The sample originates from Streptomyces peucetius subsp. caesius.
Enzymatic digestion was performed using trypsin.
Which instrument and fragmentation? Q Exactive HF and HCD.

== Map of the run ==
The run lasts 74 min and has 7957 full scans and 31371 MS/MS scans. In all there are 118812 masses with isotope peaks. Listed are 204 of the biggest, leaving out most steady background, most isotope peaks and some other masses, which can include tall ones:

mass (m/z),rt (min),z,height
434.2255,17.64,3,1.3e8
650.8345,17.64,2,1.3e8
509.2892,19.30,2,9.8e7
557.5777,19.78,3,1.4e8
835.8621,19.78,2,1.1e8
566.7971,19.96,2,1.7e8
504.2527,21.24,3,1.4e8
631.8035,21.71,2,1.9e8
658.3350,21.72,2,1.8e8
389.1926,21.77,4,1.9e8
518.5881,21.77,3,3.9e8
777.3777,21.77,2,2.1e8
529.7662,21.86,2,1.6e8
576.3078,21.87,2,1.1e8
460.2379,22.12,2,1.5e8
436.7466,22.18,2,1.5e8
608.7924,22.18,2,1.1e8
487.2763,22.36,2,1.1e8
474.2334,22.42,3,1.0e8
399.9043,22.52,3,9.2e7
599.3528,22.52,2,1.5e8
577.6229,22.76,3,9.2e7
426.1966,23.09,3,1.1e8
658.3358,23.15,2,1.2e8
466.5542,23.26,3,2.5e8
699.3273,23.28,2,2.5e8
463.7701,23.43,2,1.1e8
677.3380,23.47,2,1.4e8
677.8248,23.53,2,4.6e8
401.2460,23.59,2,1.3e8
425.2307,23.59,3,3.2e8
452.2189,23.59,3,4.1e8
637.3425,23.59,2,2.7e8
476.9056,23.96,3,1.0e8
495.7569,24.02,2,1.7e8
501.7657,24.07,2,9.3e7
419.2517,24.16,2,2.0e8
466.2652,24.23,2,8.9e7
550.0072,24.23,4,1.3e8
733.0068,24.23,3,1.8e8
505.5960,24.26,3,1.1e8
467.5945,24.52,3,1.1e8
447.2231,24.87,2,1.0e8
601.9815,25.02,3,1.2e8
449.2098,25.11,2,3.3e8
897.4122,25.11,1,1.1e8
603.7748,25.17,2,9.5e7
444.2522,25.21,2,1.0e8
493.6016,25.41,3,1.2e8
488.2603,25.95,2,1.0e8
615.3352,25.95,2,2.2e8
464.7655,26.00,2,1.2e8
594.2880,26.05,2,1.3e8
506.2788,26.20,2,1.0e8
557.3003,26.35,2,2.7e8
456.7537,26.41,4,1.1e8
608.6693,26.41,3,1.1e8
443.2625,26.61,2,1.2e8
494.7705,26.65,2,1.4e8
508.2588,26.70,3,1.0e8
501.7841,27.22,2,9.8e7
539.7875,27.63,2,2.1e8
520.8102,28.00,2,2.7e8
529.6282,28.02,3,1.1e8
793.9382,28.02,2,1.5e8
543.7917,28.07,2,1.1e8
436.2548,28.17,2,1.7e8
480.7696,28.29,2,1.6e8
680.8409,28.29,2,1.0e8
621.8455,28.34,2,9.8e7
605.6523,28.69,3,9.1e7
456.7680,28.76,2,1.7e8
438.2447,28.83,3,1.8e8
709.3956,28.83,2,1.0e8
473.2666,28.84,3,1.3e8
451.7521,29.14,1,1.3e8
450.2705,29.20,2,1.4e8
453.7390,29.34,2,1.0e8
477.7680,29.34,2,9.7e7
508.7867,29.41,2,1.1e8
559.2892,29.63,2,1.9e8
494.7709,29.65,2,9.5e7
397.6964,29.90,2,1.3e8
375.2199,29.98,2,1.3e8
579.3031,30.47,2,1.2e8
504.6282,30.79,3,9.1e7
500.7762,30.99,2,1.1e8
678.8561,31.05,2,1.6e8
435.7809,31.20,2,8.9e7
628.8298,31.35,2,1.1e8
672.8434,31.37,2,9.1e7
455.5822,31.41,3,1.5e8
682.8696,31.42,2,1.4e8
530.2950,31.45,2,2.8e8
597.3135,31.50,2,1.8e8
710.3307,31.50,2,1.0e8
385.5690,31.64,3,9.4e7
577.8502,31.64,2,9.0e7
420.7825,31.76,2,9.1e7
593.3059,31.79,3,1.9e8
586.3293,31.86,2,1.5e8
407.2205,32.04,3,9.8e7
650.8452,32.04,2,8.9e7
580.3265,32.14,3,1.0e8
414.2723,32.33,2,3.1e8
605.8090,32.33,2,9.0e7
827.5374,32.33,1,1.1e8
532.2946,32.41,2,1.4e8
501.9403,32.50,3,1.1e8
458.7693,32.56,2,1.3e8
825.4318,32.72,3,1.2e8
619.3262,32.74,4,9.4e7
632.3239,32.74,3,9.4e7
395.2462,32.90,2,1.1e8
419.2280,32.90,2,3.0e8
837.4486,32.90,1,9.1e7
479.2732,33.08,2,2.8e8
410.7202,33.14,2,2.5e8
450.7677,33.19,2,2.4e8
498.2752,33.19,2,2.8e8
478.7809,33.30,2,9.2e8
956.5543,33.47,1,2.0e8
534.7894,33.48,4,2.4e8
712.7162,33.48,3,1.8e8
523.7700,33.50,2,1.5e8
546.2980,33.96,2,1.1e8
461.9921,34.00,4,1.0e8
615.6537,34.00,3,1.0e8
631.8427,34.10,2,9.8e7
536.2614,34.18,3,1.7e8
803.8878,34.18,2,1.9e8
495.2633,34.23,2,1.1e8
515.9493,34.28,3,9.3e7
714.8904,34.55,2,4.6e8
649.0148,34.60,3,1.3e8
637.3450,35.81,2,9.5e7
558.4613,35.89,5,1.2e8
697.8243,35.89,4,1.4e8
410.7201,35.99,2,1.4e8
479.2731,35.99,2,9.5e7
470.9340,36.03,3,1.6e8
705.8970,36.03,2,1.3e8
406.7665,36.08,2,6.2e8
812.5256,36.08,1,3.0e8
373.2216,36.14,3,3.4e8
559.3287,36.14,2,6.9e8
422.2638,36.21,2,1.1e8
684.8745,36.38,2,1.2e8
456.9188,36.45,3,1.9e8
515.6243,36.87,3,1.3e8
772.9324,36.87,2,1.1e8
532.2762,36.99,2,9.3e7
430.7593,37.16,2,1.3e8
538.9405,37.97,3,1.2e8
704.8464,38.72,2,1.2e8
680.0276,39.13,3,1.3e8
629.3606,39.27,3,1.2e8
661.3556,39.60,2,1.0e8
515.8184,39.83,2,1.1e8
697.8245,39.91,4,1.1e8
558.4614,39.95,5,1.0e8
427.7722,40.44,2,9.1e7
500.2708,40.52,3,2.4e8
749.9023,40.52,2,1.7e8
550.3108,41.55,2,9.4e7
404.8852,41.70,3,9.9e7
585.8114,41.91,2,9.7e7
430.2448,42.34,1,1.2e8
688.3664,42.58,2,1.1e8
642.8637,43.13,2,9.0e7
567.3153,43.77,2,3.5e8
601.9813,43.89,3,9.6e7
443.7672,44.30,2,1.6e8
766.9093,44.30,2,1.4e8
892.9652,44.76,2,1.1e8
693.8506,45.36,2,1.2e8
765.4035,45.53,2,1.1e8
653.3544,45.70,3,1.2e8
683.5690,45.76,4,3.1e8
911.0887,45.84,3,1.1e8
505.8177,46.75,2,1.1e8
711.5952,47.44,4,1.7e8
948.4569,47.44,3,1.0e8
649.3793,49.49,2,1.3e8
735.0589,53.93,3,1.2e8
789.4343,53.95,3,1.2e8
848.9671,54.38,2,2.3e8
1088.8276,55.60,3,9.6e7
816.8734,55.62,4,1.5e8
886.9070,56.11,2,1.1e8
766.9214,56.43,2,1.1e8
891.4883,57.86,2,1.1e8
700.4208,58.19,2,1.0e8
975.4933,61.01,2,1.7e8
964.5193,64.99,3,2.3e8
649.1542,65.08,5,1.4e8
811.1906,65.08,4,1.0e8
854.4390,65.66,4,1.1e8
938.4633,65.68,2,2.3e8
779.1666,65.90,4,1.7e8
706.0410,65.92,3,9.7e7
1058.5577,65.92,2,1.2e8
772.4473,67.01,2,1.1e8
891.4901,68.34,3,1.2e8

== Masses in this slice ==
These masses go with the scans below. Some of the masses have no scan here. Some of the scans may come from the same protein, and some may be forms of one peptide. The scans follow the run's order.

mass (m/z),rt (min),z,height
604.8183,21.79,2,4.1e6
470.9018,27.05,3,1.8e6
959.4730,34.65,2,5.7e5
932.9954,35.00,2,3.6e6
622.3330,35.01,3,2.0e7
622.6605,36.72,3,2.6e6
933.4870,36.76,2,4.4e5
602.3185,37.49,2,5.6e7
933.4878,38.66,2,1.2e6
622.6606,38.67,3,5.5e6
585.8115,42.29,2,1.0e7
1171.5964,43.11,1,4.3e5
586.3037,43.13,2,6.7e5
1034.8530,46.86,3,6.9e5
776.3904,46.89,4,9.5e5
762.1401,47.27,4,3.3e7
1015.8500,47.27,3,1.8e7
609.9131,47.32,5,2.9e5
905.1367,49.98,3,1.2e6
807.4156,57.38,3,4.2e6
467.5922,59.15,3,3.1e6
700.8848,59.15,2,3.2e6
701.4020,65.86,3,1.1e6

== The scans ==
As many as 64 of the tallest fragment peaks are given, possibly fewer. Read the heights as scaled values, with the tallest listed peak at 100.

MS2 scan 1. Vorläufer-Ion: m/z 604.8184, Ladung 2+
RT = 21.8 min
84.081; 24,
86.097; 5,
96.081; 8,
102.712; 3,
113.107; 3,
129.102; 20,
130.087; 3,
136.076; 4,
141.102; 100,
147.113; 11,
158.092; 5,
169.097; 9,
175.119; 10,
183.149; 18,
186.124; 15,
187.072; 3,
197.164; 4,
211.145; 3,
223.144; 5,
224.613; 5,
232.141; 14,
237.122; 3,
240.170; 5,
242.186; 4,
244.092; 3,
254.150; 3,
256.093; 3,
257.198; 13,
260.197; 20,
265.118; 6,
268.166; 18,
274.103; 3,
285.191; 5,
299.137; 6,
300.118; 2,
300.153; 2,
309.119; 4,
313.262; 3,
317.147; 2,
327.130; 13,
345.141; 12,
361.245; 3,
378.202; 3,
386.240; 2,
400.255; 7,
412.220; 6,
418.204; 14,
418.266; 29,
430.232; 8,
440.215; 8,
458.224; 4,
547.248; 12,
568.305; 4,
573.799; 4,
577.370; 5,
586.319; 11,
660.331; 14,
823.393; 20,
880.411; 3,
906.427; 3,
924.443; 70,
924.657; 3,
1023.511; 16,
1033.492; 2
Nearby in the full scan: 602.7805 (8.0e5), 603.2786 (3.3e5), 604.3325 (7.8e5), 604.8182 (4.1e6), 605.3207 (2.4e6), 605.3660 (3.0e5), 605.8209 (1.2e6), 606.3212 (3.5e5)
Peak assignments: y1 +R = 175.119 | y2 +G = 232.141 | y4 +GE = 418.204 | y5 +E = 547.248 | y6 +I = 660.331 | y7 +Y = 823.393 | y8 +T = 924.443 | y9 +V = 1023.511 | b1 +[+57.0215]-K = 186.124 | b2 +V = 285.191 | b3 +T = 386.240 | y1-NH3 = 158.092 | y8-H2O = 906.427 | b2-NH3 = 268.166 | a2 = 257.198 | int(GEG) = 244.092 | int(IEG) = 300.153 | int(TYI) = 378.202 | imm K-NH3 = 84.081 | imm L/I = 86.097 | imm Y = 136.076
Top hit: [+57.0215]-KVTYIEGEGR - likely, 65% / K[+57.0215]VTYIEGEGR - unlikely, 25%
The doubt is over which residue is modified.

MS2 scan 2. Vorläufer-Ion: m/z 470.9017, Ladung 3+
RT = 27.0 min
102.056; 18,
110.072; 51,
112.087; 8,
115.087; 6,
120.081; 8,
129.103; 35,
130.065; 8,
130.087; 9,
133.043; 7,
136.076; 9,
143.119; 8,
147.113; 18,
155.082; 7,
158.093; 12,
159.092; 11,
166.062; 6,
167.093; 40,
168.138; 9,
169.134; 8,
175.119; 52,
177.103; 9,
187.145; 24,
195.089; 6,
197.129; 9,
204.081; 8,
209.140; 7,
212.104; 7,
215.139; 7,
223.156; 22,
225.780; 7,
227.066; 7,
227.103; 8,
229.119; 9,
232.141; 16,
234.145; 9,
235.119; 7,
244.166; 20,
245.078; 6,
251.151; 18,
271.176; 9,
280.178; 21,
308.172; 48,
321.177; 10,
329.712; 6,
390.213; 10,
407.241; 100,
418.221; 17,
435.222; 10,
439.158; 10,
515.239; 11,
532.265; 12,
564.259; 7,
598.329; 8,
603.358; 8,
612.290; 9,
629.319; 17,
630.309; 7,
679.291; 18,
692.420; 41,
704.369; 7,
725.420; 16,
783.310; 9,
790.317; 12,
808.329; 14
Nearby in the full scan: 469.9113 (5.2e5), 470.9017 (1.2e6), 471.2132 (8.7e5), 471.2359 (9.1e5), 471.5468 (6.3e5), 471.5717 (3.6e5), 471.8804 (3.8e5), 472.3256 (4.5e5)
Peak assignments: y1 +K = 147.113 | y2 +S = 234.145 | y3 +S = 321.177 | y4 +N = 435.222 | y5 +E = 564.259 | y6 +D = 679.291 | y7 +E = 808.329 | b1 +[+57.0215]-H = 195.089 | b2 +L = 308.172 | b3 +V = 407.241 | b5 +PV = 603.358 | y1-H2O = 129.103 | y1-NH3 = 130.087 | y7-H2O = 790.317 | a1 = 167.093 | a2 = 280.178 | imm E = 102.056 | imm H = 110.072
Top hit: [+57.0215]-HLVPVEDENSSK - likely, 75% / H[+57.0215]LVPVEDENSSK - unlikely, 15%
The doubt is over which residue is modified.

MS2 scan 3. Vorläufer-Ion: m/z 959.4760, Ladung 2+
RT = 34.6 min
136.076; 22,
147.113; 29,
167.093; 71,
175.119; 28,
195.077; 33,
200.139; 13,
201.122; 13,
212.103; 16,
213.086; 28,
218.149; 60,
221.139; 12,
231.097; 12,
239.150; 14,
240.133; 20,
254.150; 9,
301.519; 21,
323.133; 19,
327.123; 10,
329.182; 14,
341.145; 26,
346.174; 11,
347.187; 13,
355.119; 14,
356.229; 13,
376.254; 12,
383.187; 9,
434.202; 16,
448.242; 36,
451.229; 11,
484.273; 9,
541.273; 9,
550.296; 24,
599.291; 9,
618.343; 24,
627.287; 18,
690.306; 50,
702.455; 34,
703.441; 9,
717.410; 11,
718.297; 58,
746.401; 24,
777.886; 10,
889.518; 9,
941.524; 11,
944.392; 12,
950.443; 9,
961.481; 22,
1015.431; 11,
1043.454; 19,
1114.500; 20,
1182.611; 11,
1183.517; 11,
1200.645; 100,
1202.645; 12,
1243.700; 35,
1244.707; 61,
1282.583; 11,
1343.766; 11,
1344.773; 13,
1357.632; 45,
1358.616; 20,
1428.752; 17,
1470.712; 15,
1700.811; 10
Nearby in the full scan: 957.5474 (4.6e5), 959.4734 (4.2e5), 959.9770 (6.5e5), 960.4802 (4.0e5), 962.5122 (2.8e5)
Peak assignments: y1 +K = 147.113 | y2 +A = 218.149 | y3 +E = 347.187 | y4 +T = 448.242 | y6 +GI = 618.343 | y7 +V = 717.410 | y12 = 1200.645 | y14^2 +C[+57.0215]H[+57.0215] = 777.886 | b2 +VT = 201.122 | b5 +YC[+57.0215]H[+57.0215] = 718.297 | b7 +PE = 944.392 | b8 +V = 1043.454 | b9 +A = 1114.500 | b12 +SVG = 1357.632 | b13 +I = 1470.712 | b15 +TE = 1700.811 | y2-H2O = 200.139 | y3-H2O = 329.182 | b3-H2O = 346.174 | b10-H2O = 1183.517 | b11-H2O = 1282.583 | a5 = 690.306 | imm Y = 136.076
Top hit: VTYC[+57.0215]H[+57.0215]PEVASVGITEAK - probable, 90%

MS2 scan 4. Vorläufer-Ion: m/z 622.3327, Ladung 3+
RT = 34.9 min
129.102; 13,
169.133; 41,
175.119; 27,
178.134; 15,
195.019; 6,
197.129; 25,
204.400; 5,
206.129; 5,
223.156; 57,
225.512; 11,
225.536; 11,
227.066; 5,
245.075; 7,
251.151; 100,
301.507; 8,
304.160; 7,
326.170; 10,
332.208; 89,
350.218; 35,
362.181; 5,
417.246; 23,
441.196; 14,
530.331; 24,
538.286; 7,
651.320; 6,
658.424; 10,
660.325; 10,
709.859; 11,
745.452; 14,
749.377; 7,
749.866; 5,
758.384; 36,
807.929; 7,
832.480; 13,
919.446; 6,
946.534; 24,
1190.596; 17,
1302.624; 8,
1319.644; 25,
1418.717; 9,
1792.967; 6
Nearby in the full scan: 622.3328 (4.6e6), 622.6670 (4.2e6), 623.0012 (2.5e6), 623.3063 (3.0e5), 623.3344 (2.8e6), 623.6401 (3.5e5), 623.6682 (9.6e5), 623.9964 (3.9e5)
Peak assignments: y1 +R = 175.119 | y2 +E = 304.160 | y3 +L = 417.246 | y4 +L = 530.331 | y5 +K = 658.424 | y6 +S = 745.452 | y7 +S = 832.480 | y8 +N = 946.534 | y9^2 +E = 538.286 | y10 +D = 1190.596 | y11 +E = 1319.644 | y11^2 = 660.325 | y12 +V = 1418.717 | y12^2 = 709.859 | y13^2 +P = 758.384 | y14^2 +V = 807.929 | b2 +HL = 251.151 | b3 +V = 350.218 | b8 = 919.446 | y11-NH3 = 1302.624 | y11-H2O^2 = 651.320 | y13-H2O^2 = 749.377 | y13-NH3^2 = 749.866 | b3-H2O = 332.208 | a2 = 223.156 | int(VP-CO) = 169.133 | int(VP) = 197.129 | int(ED-H2O) = 227.066 | int(ED) = 245.075 | int(PVE) = 326.170 | int(PVED) = 441.196
Top hit: HLVPVEDENSSKLLER - confident, 99%

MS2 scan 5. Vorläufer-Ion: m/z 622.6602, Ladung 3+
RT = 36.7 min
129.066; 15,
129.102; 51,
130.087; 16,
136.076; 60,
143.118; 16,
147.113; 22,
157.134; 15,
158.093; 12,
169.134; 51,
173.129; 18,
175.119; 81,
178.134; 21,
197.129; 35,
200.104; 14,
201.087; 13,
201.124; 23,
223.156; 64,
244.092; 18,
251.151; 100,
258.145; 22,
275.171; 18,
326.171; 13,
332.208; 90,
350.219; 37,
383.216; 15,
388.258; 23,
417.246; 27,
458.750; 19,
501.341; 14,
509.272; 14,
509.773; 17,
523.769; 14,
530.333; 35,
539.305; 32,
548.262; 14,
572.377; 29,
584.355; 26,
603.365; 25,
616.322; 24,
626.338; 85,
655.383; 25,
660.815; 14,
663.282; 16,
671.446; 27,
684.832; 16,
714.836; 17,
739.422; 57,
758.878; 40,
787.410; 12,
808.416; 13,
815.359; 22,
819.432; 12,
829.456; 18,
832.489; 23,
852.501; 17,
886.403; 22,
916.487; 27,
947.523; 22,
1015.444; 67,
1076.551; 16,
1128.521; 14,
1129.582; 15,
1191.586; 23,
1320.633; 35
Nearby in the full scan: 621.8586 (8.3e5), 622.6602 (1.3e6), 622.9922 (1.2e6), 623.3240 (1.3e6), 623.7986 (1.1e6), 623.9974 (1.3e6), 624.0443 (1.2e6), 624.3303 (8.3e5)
Compared with scan 4, the neutral mass is about 0.98 Da heavier. Shared peaks include scan 4's b2, b3, y1, y3, y4 and y7. Moved by the same mass, divided by the ion's charge: scan 4's y8 to 947.523, y10 to 1191.586, y11 to 1320.633, y11^2 to 660.815, y13^2 to 758.878.
Peak assignments: y1 +R = 175.119 | y3 +LE = 417.246 | y4 +L = 530.333 | y7 +SSK = 832.489 | y8 +N[+0.9840] = 947.523 | y9 +E = 1076.551 | y10 +D = 1191.586 | y11 +E = 1320.633 | y11^2 = 660.815 | y13^2 +PV = 758.878 | y14^2 +V = 808.416 | b2 +HL = 251.151 | b3 +V = 350.219 | y1-NH3 = 158.093 | b3-H2O = 332.208 | a2 = 223.156 | int(PVE) = 326.171
Top hit: HLVPVEDEN[+0.9840]SSKLLER - confident, 99%

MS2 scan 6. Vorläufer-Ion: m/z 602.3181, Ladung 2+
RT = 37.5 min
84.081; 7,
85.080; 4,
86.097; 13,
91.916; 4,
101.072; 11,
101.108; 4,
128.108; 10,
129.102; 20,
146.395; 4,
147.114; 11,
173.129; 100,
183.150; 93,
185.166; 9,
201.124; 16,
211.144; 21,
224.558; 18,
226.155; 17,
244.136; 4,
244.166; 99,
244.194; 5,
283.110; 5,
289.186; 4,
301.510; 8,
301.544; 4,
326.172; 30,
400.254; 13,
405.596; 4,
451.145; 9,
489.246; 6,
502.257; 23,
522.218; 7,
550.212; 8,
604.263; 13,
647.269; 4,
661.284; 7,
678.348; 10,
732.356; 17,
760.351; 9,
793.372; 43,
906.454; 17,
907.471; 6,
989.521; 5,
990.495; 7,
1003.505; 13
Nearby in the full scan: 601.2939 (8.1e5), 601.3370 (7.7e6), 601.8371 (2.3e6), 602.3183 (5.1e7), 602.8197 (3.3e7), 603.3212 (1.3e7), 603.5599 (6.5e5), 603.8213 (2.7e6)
Peak assignments: y1 +K = 147.114 | y2 +P = 244.166 | y4 +GV = 400.254 | y6 +YD = 678.348 | y7 +D = 793.372 | y8 +I = 906.454 | y9 +P = 1003.505 | y9^2 = 502.257 | b2 +TV = 201.124 | y1-H2O = 129.102 | y2-H2O = 226.155 | a2 = 173.129 | int(PI-CO) = 183.150 | int(PI) = 211.144 | int(PID) = 326.172 | int(DYDG) = 451.145 | int(PIDYD) = 604.263 | int(PIDYDG) = 661.284 | imm K-NH3 = 84.081 | imm L/I = 86.097 | imm K = 101.108
Top hit: TVPIDYDGVPK - confident, 99%

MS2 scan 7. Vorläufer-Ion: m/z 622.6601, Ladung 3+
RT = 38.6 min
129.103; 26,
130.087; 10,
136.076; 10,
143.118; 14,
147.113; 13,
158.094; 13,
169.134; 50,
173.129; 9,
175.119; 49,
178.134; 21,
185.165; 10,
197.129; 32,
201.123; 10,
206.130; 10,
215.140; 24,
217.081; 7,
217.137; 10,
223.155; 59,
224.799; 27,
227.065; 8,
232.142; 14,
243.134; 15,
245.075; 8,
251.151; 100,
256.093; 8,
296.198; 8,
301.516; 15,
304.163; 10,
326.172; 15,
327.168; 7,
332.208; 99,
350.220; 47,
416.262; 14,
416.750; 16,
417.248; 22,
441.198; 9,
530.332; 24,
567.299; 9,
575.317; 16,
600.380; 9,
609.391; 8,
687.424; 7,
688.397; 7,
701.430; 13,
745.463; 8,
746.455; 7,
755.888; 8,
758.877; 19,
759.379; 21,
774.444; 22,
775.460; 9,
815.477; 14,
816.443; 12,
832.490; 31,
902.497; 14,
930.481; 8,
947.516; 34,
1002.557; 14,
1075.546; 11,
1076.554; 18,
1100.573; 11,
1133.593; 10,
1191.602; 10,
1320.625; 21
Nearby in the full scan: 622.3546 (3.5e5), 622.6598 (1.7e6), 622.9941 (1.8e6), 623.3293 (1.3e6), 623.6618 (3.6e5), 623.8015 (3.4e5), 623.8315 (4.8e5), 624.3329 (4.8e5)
Same precursor as scan 5, but 2 min later. The peaks in common include scan 5's y3, y4, y7, y8, y9, y10, y11 and y13^2.
Peak assignments: y1 +R = 175.119 | y2 +E = 304.163 | y3 +L = 417.248 | y4 +L = 530.332 | y6 +SK = 745.463 | y7 +S = 832.490 | y7^2 = 416.750 | y8 +N[+0.9840] = 947.516 | y9 +E = 1076.554 | y10 +D = 1191.602 | y11 +E = 1320.625 | y13^2 +PV = 758.877 | b2 +HL = 251.151 | b3 +V = 350.220 | y1-NH3 = 158.094 | y7-NH3 = 815.477 | y8-NH3 = 930.481 | b3-H2O = 332.208 | a2 = 223.155 | int(VP-CO) = 169.134 | int(VP) = 197.129 | int(LE-CO) = 215.140 | int(ED-CO) = 217.081 | int(ED-H2O) = 227.065 | int(LE) = 243.134 | int(ED) = 245.075 | int(VPV) = 296.198 | int(PVE) = 326.172 | int(PVED) = 441.198 | y13^2 13C = 759.379
Top hit: HLVPVEDEN[+0.9840]SSKLLER - confident, 99%

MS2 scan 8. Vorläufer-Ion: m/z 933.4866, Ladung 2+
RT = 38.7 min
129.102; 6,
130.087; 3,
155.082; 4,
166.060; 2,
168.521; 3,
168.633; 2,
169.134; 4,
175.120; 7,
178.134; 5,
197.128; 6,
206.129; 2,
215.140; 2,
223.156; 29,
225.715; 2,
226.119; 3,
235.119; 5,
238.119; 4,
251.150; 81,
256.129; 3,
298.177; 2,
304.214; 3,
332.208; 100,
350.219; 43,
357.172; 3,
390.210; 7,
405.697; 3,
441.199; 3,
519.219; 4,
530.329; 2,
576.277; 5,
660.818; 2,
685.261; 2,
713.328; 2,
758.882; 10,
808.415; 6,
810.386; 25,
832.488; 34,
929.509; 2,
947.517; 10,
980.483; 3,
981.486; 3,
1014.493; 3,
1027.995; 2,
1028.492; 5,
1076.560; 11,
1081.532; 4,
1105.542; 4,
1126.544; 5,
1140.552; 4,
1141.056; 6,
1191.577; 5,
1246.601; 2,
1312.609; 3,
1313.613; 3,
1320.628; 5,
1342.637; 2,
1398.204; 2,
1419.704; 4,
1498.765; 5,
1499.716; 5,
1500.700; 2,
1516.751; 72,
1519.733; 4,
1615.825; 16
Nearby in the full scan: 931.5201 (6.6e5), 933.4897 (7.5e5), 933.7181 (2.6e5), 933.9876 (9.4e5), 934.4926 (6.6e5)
The same neutral mass as scan 5, at another charge, but 2 min later. Recurring here: that scan's y7, y8, y9, y10, y11, y11^2, y13^2 and y14^2.
Peak assignments: y1 +R = 175.120 | y4 +LLE = 530.329 | y7 +SSK = 832.488 | y8 +N[+0.9840] = 947.517 | y9 +E = 1076.560 | y10 +D = 1191.577 | y11 +E = 1320.628 | y11^2 = 660.818 | y12 +V = 1419.704 | y13 +P = 1516.751 | y13^2 = 758.882 | y14 +V = 1615.825 | y14^2 = 808.415 | b2 +HL = 251.150 | b3 +V = 350.219 | y8-H2O = 929.509 | y13-NH3 = 1499.716 | b3-H2O = 332.208 | a2 = 223.156 | int(VP-CO) = 169.134 | int(VP) = 197.128 | int(PVED) = 441.199
Top hit: HLVPVEDEN[+0.9840]SSKLLER - confident, 99%

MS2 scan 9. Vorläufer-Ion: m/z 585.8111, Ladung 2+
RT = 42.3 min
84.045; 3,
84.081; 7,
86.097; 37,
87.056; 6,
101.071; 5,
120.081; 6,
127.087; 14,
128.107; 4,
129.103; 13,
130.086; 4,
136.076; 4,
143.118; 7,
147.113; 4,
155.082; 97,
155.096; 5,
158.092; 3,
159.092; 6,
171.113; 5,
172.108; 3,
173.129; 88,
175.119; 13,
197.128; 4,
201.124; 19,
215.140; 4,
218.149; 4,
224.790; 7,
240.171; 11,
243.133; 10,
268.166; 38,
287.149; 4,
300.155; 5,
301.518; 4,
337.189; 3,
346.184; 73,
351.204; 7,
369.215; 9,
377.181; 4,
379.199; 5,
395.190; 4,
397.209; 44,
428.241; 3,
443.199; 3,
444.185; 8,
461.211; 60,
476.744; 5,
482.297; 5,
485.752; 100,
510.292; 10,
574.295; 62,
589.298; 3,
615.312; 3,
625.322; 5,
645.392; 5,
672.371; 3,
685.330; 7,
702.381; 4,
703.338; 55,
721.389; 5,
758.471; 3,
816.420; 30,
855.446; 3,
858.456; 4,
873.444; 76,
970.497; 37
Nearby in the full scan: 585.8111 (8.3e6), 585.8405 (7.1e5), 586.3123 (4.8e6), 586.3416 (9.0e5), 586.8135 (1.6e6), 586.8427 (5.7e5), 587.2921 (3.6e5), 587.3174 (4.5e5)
Peak assignments: y1 +R = 175.119 | y3 +GN = 346.184 | y4 +D = 461.211 | y5 +I = 574.295 | y6 +E = 703.338 | y7 +L = 816.420 | y8 +G = 873.444 | y9 +P = 970.497 | y9^2 = 485.752 | b2 +SL = 201.124 | y1-NH3 = 158.092 | y4-H2O = 443.199 | y4-NH3 = 444.185 | y6-H2O = 685.330 | y9-H2O^2 = 476.744 | b4-H2O = 337.189 | a2 = 173.129 | int(PG-CO) = 127.087 | int(GL-CO) = 143.118 | int(PG) = 155.082 | int(GL) = 171.113 | int(LE-CO) = 215.140 | int(LE) = 243.133 | int(LPG) = 268.166 | int(GLE) = 300.155 | int(PGLE) = 397.209 | int(PGLEI) = 510.292 | int(PGLEID) = 625.322 | imm E-H2O = 84.045 | imm L/I = 86.097 | imm N = 87.056
Top hit: SLPGLEIDGNR - confident, 99%

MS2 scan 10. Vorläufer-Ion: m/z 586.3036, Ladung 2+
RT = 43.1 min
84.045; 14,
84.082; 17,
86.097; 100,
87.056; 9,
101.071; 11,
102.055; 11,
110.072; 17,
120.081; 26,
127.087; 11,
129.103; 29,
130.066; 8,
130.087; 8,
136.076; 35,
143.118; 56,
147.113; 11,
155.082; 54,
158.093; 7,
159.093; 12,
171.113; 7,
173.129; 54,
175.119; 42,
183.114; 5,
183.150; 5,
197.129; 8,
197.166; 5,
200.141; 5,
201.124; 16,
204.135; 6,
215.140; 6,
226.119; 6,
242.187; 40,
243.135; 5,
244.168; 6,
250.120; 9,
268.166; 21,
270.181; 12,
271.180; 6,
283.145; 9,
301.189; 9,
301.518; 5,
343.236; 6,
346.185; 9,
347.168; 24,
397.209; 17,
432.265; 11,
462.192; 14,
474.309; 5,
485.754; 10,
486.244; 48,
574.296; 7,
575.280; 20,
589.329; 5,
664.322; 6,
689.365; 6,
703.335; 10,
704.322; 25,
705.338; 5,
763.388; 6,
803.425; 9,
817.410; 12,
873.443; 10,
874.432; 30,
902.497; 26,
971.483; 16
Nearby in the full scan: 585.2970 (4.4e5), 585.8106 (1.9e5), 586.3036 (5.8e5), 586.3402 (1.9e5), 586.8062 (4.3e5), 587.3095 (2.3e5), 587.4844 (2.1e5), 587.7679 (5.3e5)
Against scan 9, this peptide measures about 0.98 Da heavier. Shared peaks include that scan's b2 and y1. Moved by the same mass: scan 9's y3 to 347.168, y4 to 462.192, y5 to 575.280, y6 to 704.322, y7 to 817.410.
Peak assignments: y1 +R = 175.119 | y3 +GN[+0.9840] = 347.168 | y4 +D = 462.192 | y5 +I = 575.280 | y6 +E = 704.322 | y7 +L = 817.410 | y8 +G = 874.432 | y9 +P = 971.483 | y9^2 = 486.244 | b2 +SL = 201.124 | y1-NH3 = 158.093 | b2-H2O = 183.114 | a2 = 173.129 | a3 = 270.181 | int(PG-CO) = 127.087 | int(GL-CO) = 143.118 | int(PG) = 155.082 | int(GL) = 171.113 | int(LE-CO) = 215.140 | int(LE) = 243.135 | int(LPG) = 268.166 | int(PGLE) = 397.209 | imm E-H2O = 84.045 | imm L/I = 86.097 | imm E = 102.055
Top hit: SLPGLEIDGN[+0.9840]R - confident, 98%

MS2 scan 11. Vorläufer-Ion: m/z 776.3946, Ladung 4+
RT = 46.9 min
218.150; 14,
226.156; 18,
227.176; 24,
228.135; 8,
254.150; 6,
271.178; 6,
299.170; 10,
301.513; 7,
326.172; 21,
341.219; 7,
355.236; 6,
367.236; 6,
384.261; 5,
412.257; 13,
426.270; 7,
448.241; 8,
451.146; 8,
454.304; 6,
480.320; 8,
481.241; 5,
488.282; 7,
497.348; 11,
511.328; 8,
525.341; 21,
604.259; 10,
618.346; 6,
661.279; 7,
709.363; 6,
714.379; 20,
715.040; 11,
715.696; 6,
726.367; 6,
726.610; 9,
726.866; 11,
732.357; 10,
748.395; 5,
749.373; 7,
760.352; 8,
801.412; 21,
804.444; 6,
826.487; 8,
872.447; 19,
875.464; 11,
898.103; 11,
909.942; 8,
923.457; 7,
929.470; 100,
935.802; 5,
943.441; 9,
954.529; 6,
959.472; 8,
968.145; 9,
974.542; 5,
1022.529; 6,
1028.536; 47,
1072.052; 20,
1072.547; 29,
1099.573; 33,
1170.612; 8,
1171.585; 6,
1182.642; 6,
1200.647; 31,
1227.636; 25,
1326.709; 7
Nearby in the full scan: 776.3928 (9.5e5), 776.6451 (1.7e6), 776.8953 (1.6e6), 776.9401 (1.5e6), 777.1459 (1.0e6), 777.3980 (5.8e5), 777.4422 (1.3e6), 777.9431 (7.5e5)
Peak assignments: y2 +AK = 218.150 | y4 +TE = 448.241 | y6 +GI = 618.346 | y8 +SV = 804.444 | y10 +VA = 974.542 | y12 +PE = 1200.647 | y16^2 = 909.942 | y17^2 +V = 959.472 | y19^2 +PK = 1072.052 | y19^3 = 715.040 | y24^3 = 898.103 | y25^3 +I = 935.802 | y26^3 +P = 968.145 | y26^4 = 726.367 | y12-H2O = 1182.642 | b16-NH3^2 = 943.441 | y19^2 13C = 1072.547
Top hit: TVPIDYDGVPKVTYC[+57.0215]H[+57.0215]PEVASVGITEAK - unlikely, 25% / other - likely, 75%

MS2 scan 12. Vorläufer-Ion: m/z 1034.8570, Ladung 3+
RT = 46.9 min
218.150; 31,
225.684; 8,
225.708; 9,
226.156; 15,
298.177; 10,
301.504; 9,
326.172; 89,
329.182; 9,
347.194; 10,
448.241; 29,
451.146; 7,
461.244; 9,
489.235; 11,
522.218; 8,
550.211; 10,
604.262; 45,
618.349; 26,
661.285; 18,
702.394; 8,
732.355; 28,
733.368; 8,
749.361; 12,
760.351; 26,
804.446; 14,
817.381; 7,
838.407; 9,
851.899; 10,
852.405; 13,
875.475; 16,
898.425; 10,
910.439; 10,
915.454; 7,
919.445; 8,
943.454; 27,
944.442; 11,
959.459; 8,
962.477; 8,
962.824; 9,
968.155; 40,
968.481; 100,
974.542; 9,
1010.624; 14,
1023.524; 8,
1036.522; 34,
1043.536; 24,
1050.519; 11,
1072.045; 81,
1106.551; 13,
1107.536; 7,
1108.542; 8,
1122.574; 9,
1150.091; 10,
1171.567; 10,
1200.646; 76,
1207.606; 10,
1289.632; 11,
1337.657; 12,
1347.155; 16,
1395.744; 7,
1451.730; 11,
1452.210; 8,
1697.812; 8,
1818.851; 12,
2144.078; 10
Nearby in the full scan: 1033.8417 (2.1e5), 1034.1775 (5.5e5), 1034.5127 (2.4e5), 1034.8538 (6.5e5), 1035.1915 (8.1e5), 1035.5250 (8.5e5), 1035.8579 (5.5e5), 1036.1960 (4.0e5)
Relative to scan 3, this peptide measures about 1184.61 Da heavier. Shared peaks include scan 3's y2, y3, y4, y6 and y12.
Peak assignments: y2 +AK = 218.150 | y3 +E = 347.194 | y4 +T = 448.241 | y6 +GI = 618.349 | y8 +SV = 804.446 | y9 +A = 875.475 | y10 +V = 974.542 | y12 +PE = 1200.646 | y16 = 1818.851 | y17^2 +V = 959.459 | y18^2 +K = 1023.524 | y19^2 +P = 1072.045 | y21^2 +GV = 1150.091 | y22^2 +D = 1207.606 | y26^2 = 1451.730 | b3 +TVP = 298.177 | y3-H2O = 329.182 | y24-H2O^2 = 1337.657 | b16-NH3^2 = 943.454 | int(PID) = 326.172 | int(DYDG) = 451.146 | int(PIDY) = 489.235 | int(PIDYD) = 604.262 | int(PIDYDG) = 661.285 | int(PKVTYC[+57.0215]) = 749.361
Top hit: TVPIDYDGVPKVTYC[+57.0215]H[+57.0215]PEVASVGITEAK - possible, 50% / TVPIDYDGVPK[+57.0215]VTYC[+57.0215]HPEVASVGITEAK - unlikely, 15% / other - unlikely, 35%
The doubt is over which residue is modified.

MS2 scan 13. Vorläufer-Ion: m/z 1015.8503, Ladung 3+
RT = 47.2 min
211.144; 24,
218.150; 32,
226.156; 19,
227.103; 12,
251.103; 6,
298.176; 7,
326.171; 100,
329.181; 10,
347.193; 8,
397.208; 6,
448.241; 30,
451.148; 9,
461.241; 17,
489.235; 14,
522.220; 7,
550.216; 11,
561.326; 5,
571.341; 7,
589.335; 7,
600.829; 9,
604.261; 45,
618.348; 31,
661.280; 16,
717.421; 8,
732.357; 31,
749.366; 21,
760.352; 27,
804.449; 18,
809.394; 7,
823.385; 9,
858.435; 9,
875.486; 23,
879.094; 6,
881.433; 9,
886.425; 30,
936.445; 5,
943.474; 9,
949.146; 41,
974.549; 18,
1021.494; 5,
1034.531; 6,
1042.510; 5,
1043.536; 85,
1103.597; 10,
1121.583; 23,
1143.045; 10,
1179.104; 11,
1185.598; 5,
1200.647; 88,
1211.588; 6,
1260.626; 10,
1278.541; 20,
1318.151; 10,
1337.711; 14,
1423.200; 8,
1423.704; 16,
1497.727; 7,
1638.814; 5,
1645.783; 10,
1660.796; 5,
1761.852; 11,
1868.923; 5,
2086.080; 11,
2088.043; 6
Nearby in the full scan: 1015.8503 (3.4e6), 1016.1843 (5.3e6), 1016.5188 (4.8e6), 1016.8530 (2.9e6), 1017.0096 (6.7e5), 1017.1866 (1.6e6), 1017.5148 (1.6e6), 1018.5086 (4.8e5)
Relative to scan 3, the neutral mass is about 1127.59 Da heavier. The peaks in common include scan 3's y2, y3, y4, y6, y7 and y12.
Peak assignments: y2 +AK = 218.150 | y3 +E = 347.193 | y4 +T = 448.241 | y5 +I = 561.326 | y6 +G = 618.348 | y7 +V = 717.421 | y8 +S = 804.449 | y9 +A = 875.486 | y10 +V = 974.549 | y11 +E = 1103.597 | y12 +P = 1200.647 | y12^2 = 600.829 | y13 +H = 1337.711 | y14 +C[+57.0215] = 1497.727 | y14^2 = 749.366 | y15 +Y = 1660.796 | y16 +T = 1761.852 | y16^2 = 881.433 | y19 +PKV = 2086.080 | y19^2 = 1043.536 | y21^2 +GV = 1121.583 | y22^2 +D = 1179.104 | y23^2 +Y = 1260.626 | y24^2 +D = 1318.151 | y26^2 +PI = 1423.200 | y26^3 = 949.146 | b3 +TVP = 298.176 | y3-H2O = 329.181 | y19-H2O^2 = 1034.531 | int(PI) = 211.144 | int(PK) = 226.156 | int(PE) = 227.103 | int(PID) = 326.171 | int(PEVA) = 397.208 | int(DYDG) = 451.148 | int(PIDY) = 489.235 | int(PKVTY) = 589.335 | int(PIDYD) = 604.261 | int(PIDYDG) = 661.280 | y26^2 13C = 1423.704
Top hit: TVPIDYDGVPKVTYC[+57.0215]HPEVASVGITEAK - confident, 99%

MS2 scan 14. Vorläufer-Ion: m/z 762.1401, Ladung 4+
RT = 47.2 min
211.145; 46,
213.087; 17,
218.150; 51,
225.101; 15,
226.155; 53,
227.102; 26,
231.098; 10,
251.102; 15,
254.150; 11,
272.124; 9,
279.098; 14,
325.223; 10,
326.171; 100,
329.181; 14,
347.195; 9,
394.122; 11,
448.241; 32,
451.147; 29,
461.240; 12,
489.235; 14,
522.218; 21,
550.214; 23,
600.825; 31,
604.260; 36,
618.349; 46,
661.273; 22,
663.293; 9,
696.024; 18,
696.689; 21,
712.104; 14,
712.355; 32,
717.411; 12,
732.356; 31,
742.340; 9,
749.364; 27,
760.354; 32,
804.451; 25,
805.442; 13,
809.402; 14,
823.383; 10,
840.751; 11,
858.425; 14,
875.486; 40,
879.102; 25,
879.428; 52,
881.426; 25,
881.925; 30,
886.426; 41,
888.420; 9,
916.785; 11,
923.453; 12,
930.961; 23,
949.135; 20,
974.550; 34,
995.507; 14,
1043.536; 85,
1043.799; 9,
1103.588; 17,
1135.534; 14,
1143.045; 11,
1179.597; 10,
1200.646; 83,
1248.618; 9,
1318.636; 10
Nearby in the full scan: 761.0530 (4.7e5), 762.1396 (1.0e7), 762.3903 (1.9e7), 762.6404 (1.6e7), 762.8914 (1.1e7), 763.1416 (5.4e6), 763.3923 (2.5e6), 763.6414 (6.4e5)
Same neutral mass as scan 13, in a different charge state and at about the same time. Recurring here: scan 13's y10, y11, y12, y12^2, y14^2, y16^2, y19^2 and y26^3.
Peak assignments: y2 +AK = 218.150 | y3 +E = 347.195 | y4 +T = 448.241 | y6 +GI = 618.349 | y7 +V = 717.411 | y8 +S = 804.451 | y9 +A = 875.486 | y10 +V = 974.550 | y11 +E = 1103.588 | y12 +P = 1200.646 | y12^2 = 600.825 | y14^2 +C[+57.0215]H = 749.364 | y16^2 +TY = 881.426 | y17^2 +V = 930.961 | y19^2 +PK = 1043.536 | y19^3 = 696.024 | y23^3 = 840.751 | y24^3 +D = 879.102 | y25^3 +I = 916.785 | y26^3 +P = 949.135 | y26^4 = 712.104 | b16^2 = 923.453 | y3-H2O = 329.181 | int(PI) = 211.145 | int(TE-H2O) = 213.087 | int(PK) = 226.155 | int(PE) = 227.102 | int(TE) = 231.098 | int(DY-CO) = 251.102 | int(GVP) = 254.150 | int(DGV) = 272.124 | int(DY) = 279.098 | int(VPK) = 325.223 | int(PID) = 326.171 | int(DYD) = 394.122 | int(DYDG) = 451.147 | int(PIDY) = 489.235 | int(PIDYD) = 604.260 | y26^4 13C = 712.355 | y16^2 13C = 881.925
Top hit: TVPIDYDGVPKVTYC[+57.0215]HPEVASVGITEAK - confident, 99%

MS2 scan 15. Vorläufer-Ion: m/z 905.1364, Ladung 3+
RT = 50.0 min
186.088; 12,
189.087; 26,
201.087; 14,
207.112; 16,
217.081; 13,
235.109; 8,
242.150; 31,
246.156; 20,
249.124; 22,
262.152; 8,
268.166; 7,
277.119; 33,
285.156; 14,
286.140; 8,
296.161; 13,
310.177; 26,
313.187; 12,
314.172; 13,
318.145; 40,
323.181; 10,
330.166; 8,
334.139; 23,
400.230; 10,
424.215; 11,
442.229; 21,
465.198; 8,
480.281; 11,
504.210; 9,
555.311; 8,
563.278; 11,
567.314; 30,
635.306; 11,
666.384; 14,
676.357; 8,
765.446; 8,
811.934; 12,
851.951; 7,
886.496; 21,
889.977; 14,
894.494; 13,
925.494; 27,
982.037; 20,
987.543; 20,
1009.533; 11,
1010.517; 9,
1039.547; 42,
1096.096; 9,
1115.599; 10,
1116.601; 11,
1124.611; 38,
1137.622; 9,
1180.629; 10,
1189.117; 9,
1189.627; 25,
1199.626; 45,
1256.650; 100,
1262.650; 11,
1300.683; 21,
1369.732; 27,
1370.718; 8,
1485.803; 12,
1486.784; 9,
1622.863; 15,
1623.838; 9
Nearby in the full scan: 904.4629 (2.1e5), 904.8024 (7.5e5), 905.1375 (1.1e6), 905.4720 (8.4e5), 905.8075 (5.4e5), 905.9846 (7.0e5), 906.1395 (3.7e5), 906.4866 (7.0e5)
Peak assignments: y2 +YK = 310.177 | y4 +GL = 480.281 | y5 +S = 567.314 | y6 +V = 666.384 | y7 +V = 765.446 | y8 +E = 894.494 | y9 +D = 1009.533 | y10 +K = 1137.622 | y11 +Y = 1300.683 | y12 +K[+58.0055] = 1486.784 | y13 +H = 1623.838 | y21^2 = 1189.627 | b2 +TS = 189.087 | b4 +FE = 465.198 | b6 +GI = 635.306 | b3-H2O = 318.145 | b5-H2O = 504.210 | int(IAG) = 242.150 | int(GID) = 286.140 | int(FEG) = 334.139
Top hit: TSFEGIDIAGVHK[+58.0055]YKDEVVSGLYK - likely, 75% / other - unlikely, 25%

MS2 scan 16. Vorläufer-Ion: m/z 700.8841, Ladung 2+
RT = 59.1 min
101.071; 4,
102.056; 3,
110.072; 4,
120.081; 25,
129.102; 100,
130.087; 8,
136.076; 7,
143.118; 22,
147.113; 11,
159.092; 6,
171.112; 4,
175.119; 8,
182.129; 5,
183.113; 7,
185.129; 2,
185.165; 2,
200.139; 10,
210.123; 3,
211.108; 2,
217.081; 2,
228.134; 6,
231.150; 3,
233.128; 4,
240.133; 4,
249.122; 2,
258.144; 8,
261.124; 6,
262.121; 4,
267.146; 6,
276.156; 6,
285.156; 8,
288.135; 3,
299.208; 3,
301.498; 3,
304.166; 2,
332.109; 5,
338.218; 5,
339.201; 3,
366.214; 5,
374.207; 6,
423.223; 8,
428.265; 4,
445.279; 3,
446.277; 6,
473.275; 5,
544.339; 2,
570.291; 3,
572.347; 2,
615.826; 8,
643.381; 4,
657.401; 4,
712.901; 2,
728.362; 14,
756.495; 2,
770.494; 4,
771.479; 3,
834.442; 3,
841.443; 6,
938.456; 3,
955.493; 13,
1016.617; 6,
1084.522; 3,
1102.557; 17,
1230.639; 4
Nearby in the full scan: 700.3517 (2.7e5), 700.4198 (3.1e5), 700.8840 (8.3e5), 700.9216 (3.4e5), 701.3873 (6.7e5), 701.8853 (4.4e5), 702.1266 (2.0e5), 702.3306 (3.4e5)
Peak assignments: y1 +K = 147.113 | y2 +E = 276.156 | y3 +F = 423.223 | y4 +F = 570.291 | y6 +GT = 728.362 | y7 +L = 841.443 | y8 +N = 955.493 | y9 +F = 1102.557 | y10 +K = 1230.639 | y10^2 = 615.826 | b2 +GI = 171.112 | b3 +K = 299.208 | b4 +F = 446.277 | y1-H2O = 129.102 | y1-NH3 = 130.087 | y2-H2O = 258.144 | y8-NH3 = 938.456 | b4-H2O = 428.265 | a2 = 143.118 | imm E = 102.056 | imm F = 120.081
Top hit: GIKFNLGTFFEK - confident, 99%
Probable co-eluting peptide: QVGVPYIVVALNK, charge 2, m/z 700.42; its peaks: b2 = 228.134 | b3 = 285.156 | y4 = 445.279 | y7 = 756.495 | y9 = 1016.617

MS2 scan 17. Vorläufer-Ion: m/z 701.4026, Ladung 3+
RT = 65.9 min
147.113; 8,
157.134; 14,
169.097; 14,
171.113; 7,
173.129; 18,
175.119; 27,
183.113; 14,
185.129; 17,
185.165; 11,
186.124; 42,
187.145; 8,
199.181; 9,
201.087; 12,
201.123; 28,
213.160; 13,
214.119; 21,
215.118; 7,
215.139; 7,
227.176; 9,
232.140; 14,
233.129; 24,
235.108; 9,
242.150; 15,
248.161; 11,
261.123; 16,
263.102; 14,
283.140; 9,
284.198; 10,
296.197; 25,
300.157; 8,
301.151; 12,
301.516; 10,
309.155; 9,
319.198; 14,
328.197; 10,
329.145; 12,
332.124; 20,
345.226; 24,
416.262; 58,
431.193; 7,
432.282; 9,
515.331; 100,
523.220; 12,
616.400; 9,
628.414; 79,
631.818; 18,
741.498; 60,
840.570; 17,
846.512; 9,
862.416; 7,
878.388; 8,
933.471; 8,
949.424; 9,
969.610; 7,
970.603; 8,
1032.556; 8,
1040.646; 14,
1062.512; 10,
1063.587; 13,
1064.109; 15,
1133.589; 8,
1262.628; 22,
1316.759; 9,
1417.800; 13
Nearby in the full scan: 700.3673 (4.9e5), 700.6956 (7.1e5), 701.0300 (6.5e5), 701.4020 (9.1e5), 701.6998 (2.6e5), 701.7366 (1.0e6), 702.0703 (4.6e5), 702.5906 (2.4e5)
Peak assignments: y1 +R = 175.119 | y2 +G = 232.140 | y3 +I = 345.226 | y4 +A = 416.262 | y5 +V = 515.331 | y6 +L = 628.414 | y7 +L = 741.498 | y8 +V = 840.570 | y9 +E = 969.610 | y10 +A = 1040.646 | y12 +FE = 1316.759 | y13 +T = 1417.800 | b2 +VT = 201.123 | b11 = 1133.589 | b12 +E = 1262.628 | b12^2 = 631.818 | y3-NH3 = 328.197 | b2-H2O = 183.113 | b3-H2O = 296.197 | a2 = 173.129 | int(LA-CO) = 157.134 | int(VA) = 171.113 | int(LA) = 185.129 | int(VL-CO) = 185.165 | int(GK) = 186.124 | int(TL-CO) = 187.145 | int(LL-CO) = 199.181 | int(EA) = 201.087 | int(VL) = 213.160 | int(TL) = 215.139 | int(LL) = 227.176 | int(AIG) = 242.150 | int(LVA) = 284.198 | int(LAD) = 300.157 | int(DGK) = 301.151
Top hit: VTLADGKTFEAEVLLVAIGR - confident, 99%

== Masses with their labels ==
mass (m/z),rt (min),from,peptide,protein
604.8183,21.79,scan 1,[+57.0215]-KVTYIEGEGR (site uncertain),lpdA
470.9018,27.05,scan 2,[+57.0215]-HLVPVEDENSSK (site uncertain),lpdA
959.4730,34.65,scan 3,VTYC[+57.0215]H[+57.0215]PEVASVGITEAK,lpdA
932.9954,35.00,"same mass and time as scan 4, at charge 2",HLVPVEDENSSKLLER,lpdA
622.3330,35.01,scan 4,HLVPVEDENSSKLLER,lpdA
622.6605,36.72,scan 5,HLVPVEDEN[+0.9840]SSKLLER,lpdA
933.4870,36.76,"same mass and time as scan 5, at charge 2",HLVPVEDEN[+0.9840]SSKLLER,lpdA
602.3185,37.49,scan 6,TVPIDYDGVPK,lpdA
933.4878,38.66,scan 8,HLVPVEDEN[+0.9840]SSKLLER,lpdA
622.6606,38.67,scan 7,HLVPVEDEN[+0.9840]SSKLLER,lpdA
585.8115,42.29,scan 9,SLPGLEIDGNR,lpdA
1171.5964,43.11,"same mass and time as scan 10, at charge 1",SLPGLEIDGN[+0.9840]R,lpdA
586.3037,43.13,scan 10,SLPGLEIDGN[+0.9840]R,lpdA
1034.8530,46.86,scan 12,TVPIDYDGVPKVTYC[+57.0215]H[+57.0215]PEVASVGITEAK (uncertain),"lpdA, if the peptide is right"
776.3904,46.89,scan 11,TVPIDYDGVPKVTYC[+57.0215]H[+57.0215]PEVASVGITEAK (only a guess),"lpdA, if the peptide is right"
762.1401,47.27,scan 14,TVPIDYDGVPKVTYC[+57.0215]HPEVASVGITEAK,lpdA
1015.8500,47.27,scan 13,TVPIDYDGVPKVTYC[+57.0215]HPEVASVGITEAK,lpdA
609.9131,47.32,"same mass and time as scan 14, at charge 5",TVPIDYDGVPKVTYC[+57.0215]HPEVASVGITEAK,lpdA
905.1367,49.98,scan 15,TSFEGIDIAGVHK[+58.0055]YKDEVVSGLYK (uncertain),"lpdA, if the peptide is right"
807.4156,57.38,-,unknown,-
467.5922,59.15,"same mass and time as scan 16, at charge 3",GIKFNLGTFFEK,lpdA
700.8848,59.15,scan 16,GIKFNLGTFFEK,lpdA
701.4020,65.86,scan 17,VTLADGKTFEAEVLLVAIGR,lpdA

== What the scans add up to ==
- Scans 1, 2, 3, 4, 5, 6, 7, 8, 9, 10, 13, 14, 16 and 17: 9 peptides of Dihydrolipoyl dehydrogenase (lpdA, A0ABY6I409). These scans cover residues 110-119, 148-158, 206-221, 227-238, 248-267 and 333-360 of its 462 residues. Scans 11, 12 and 15 may belong here too.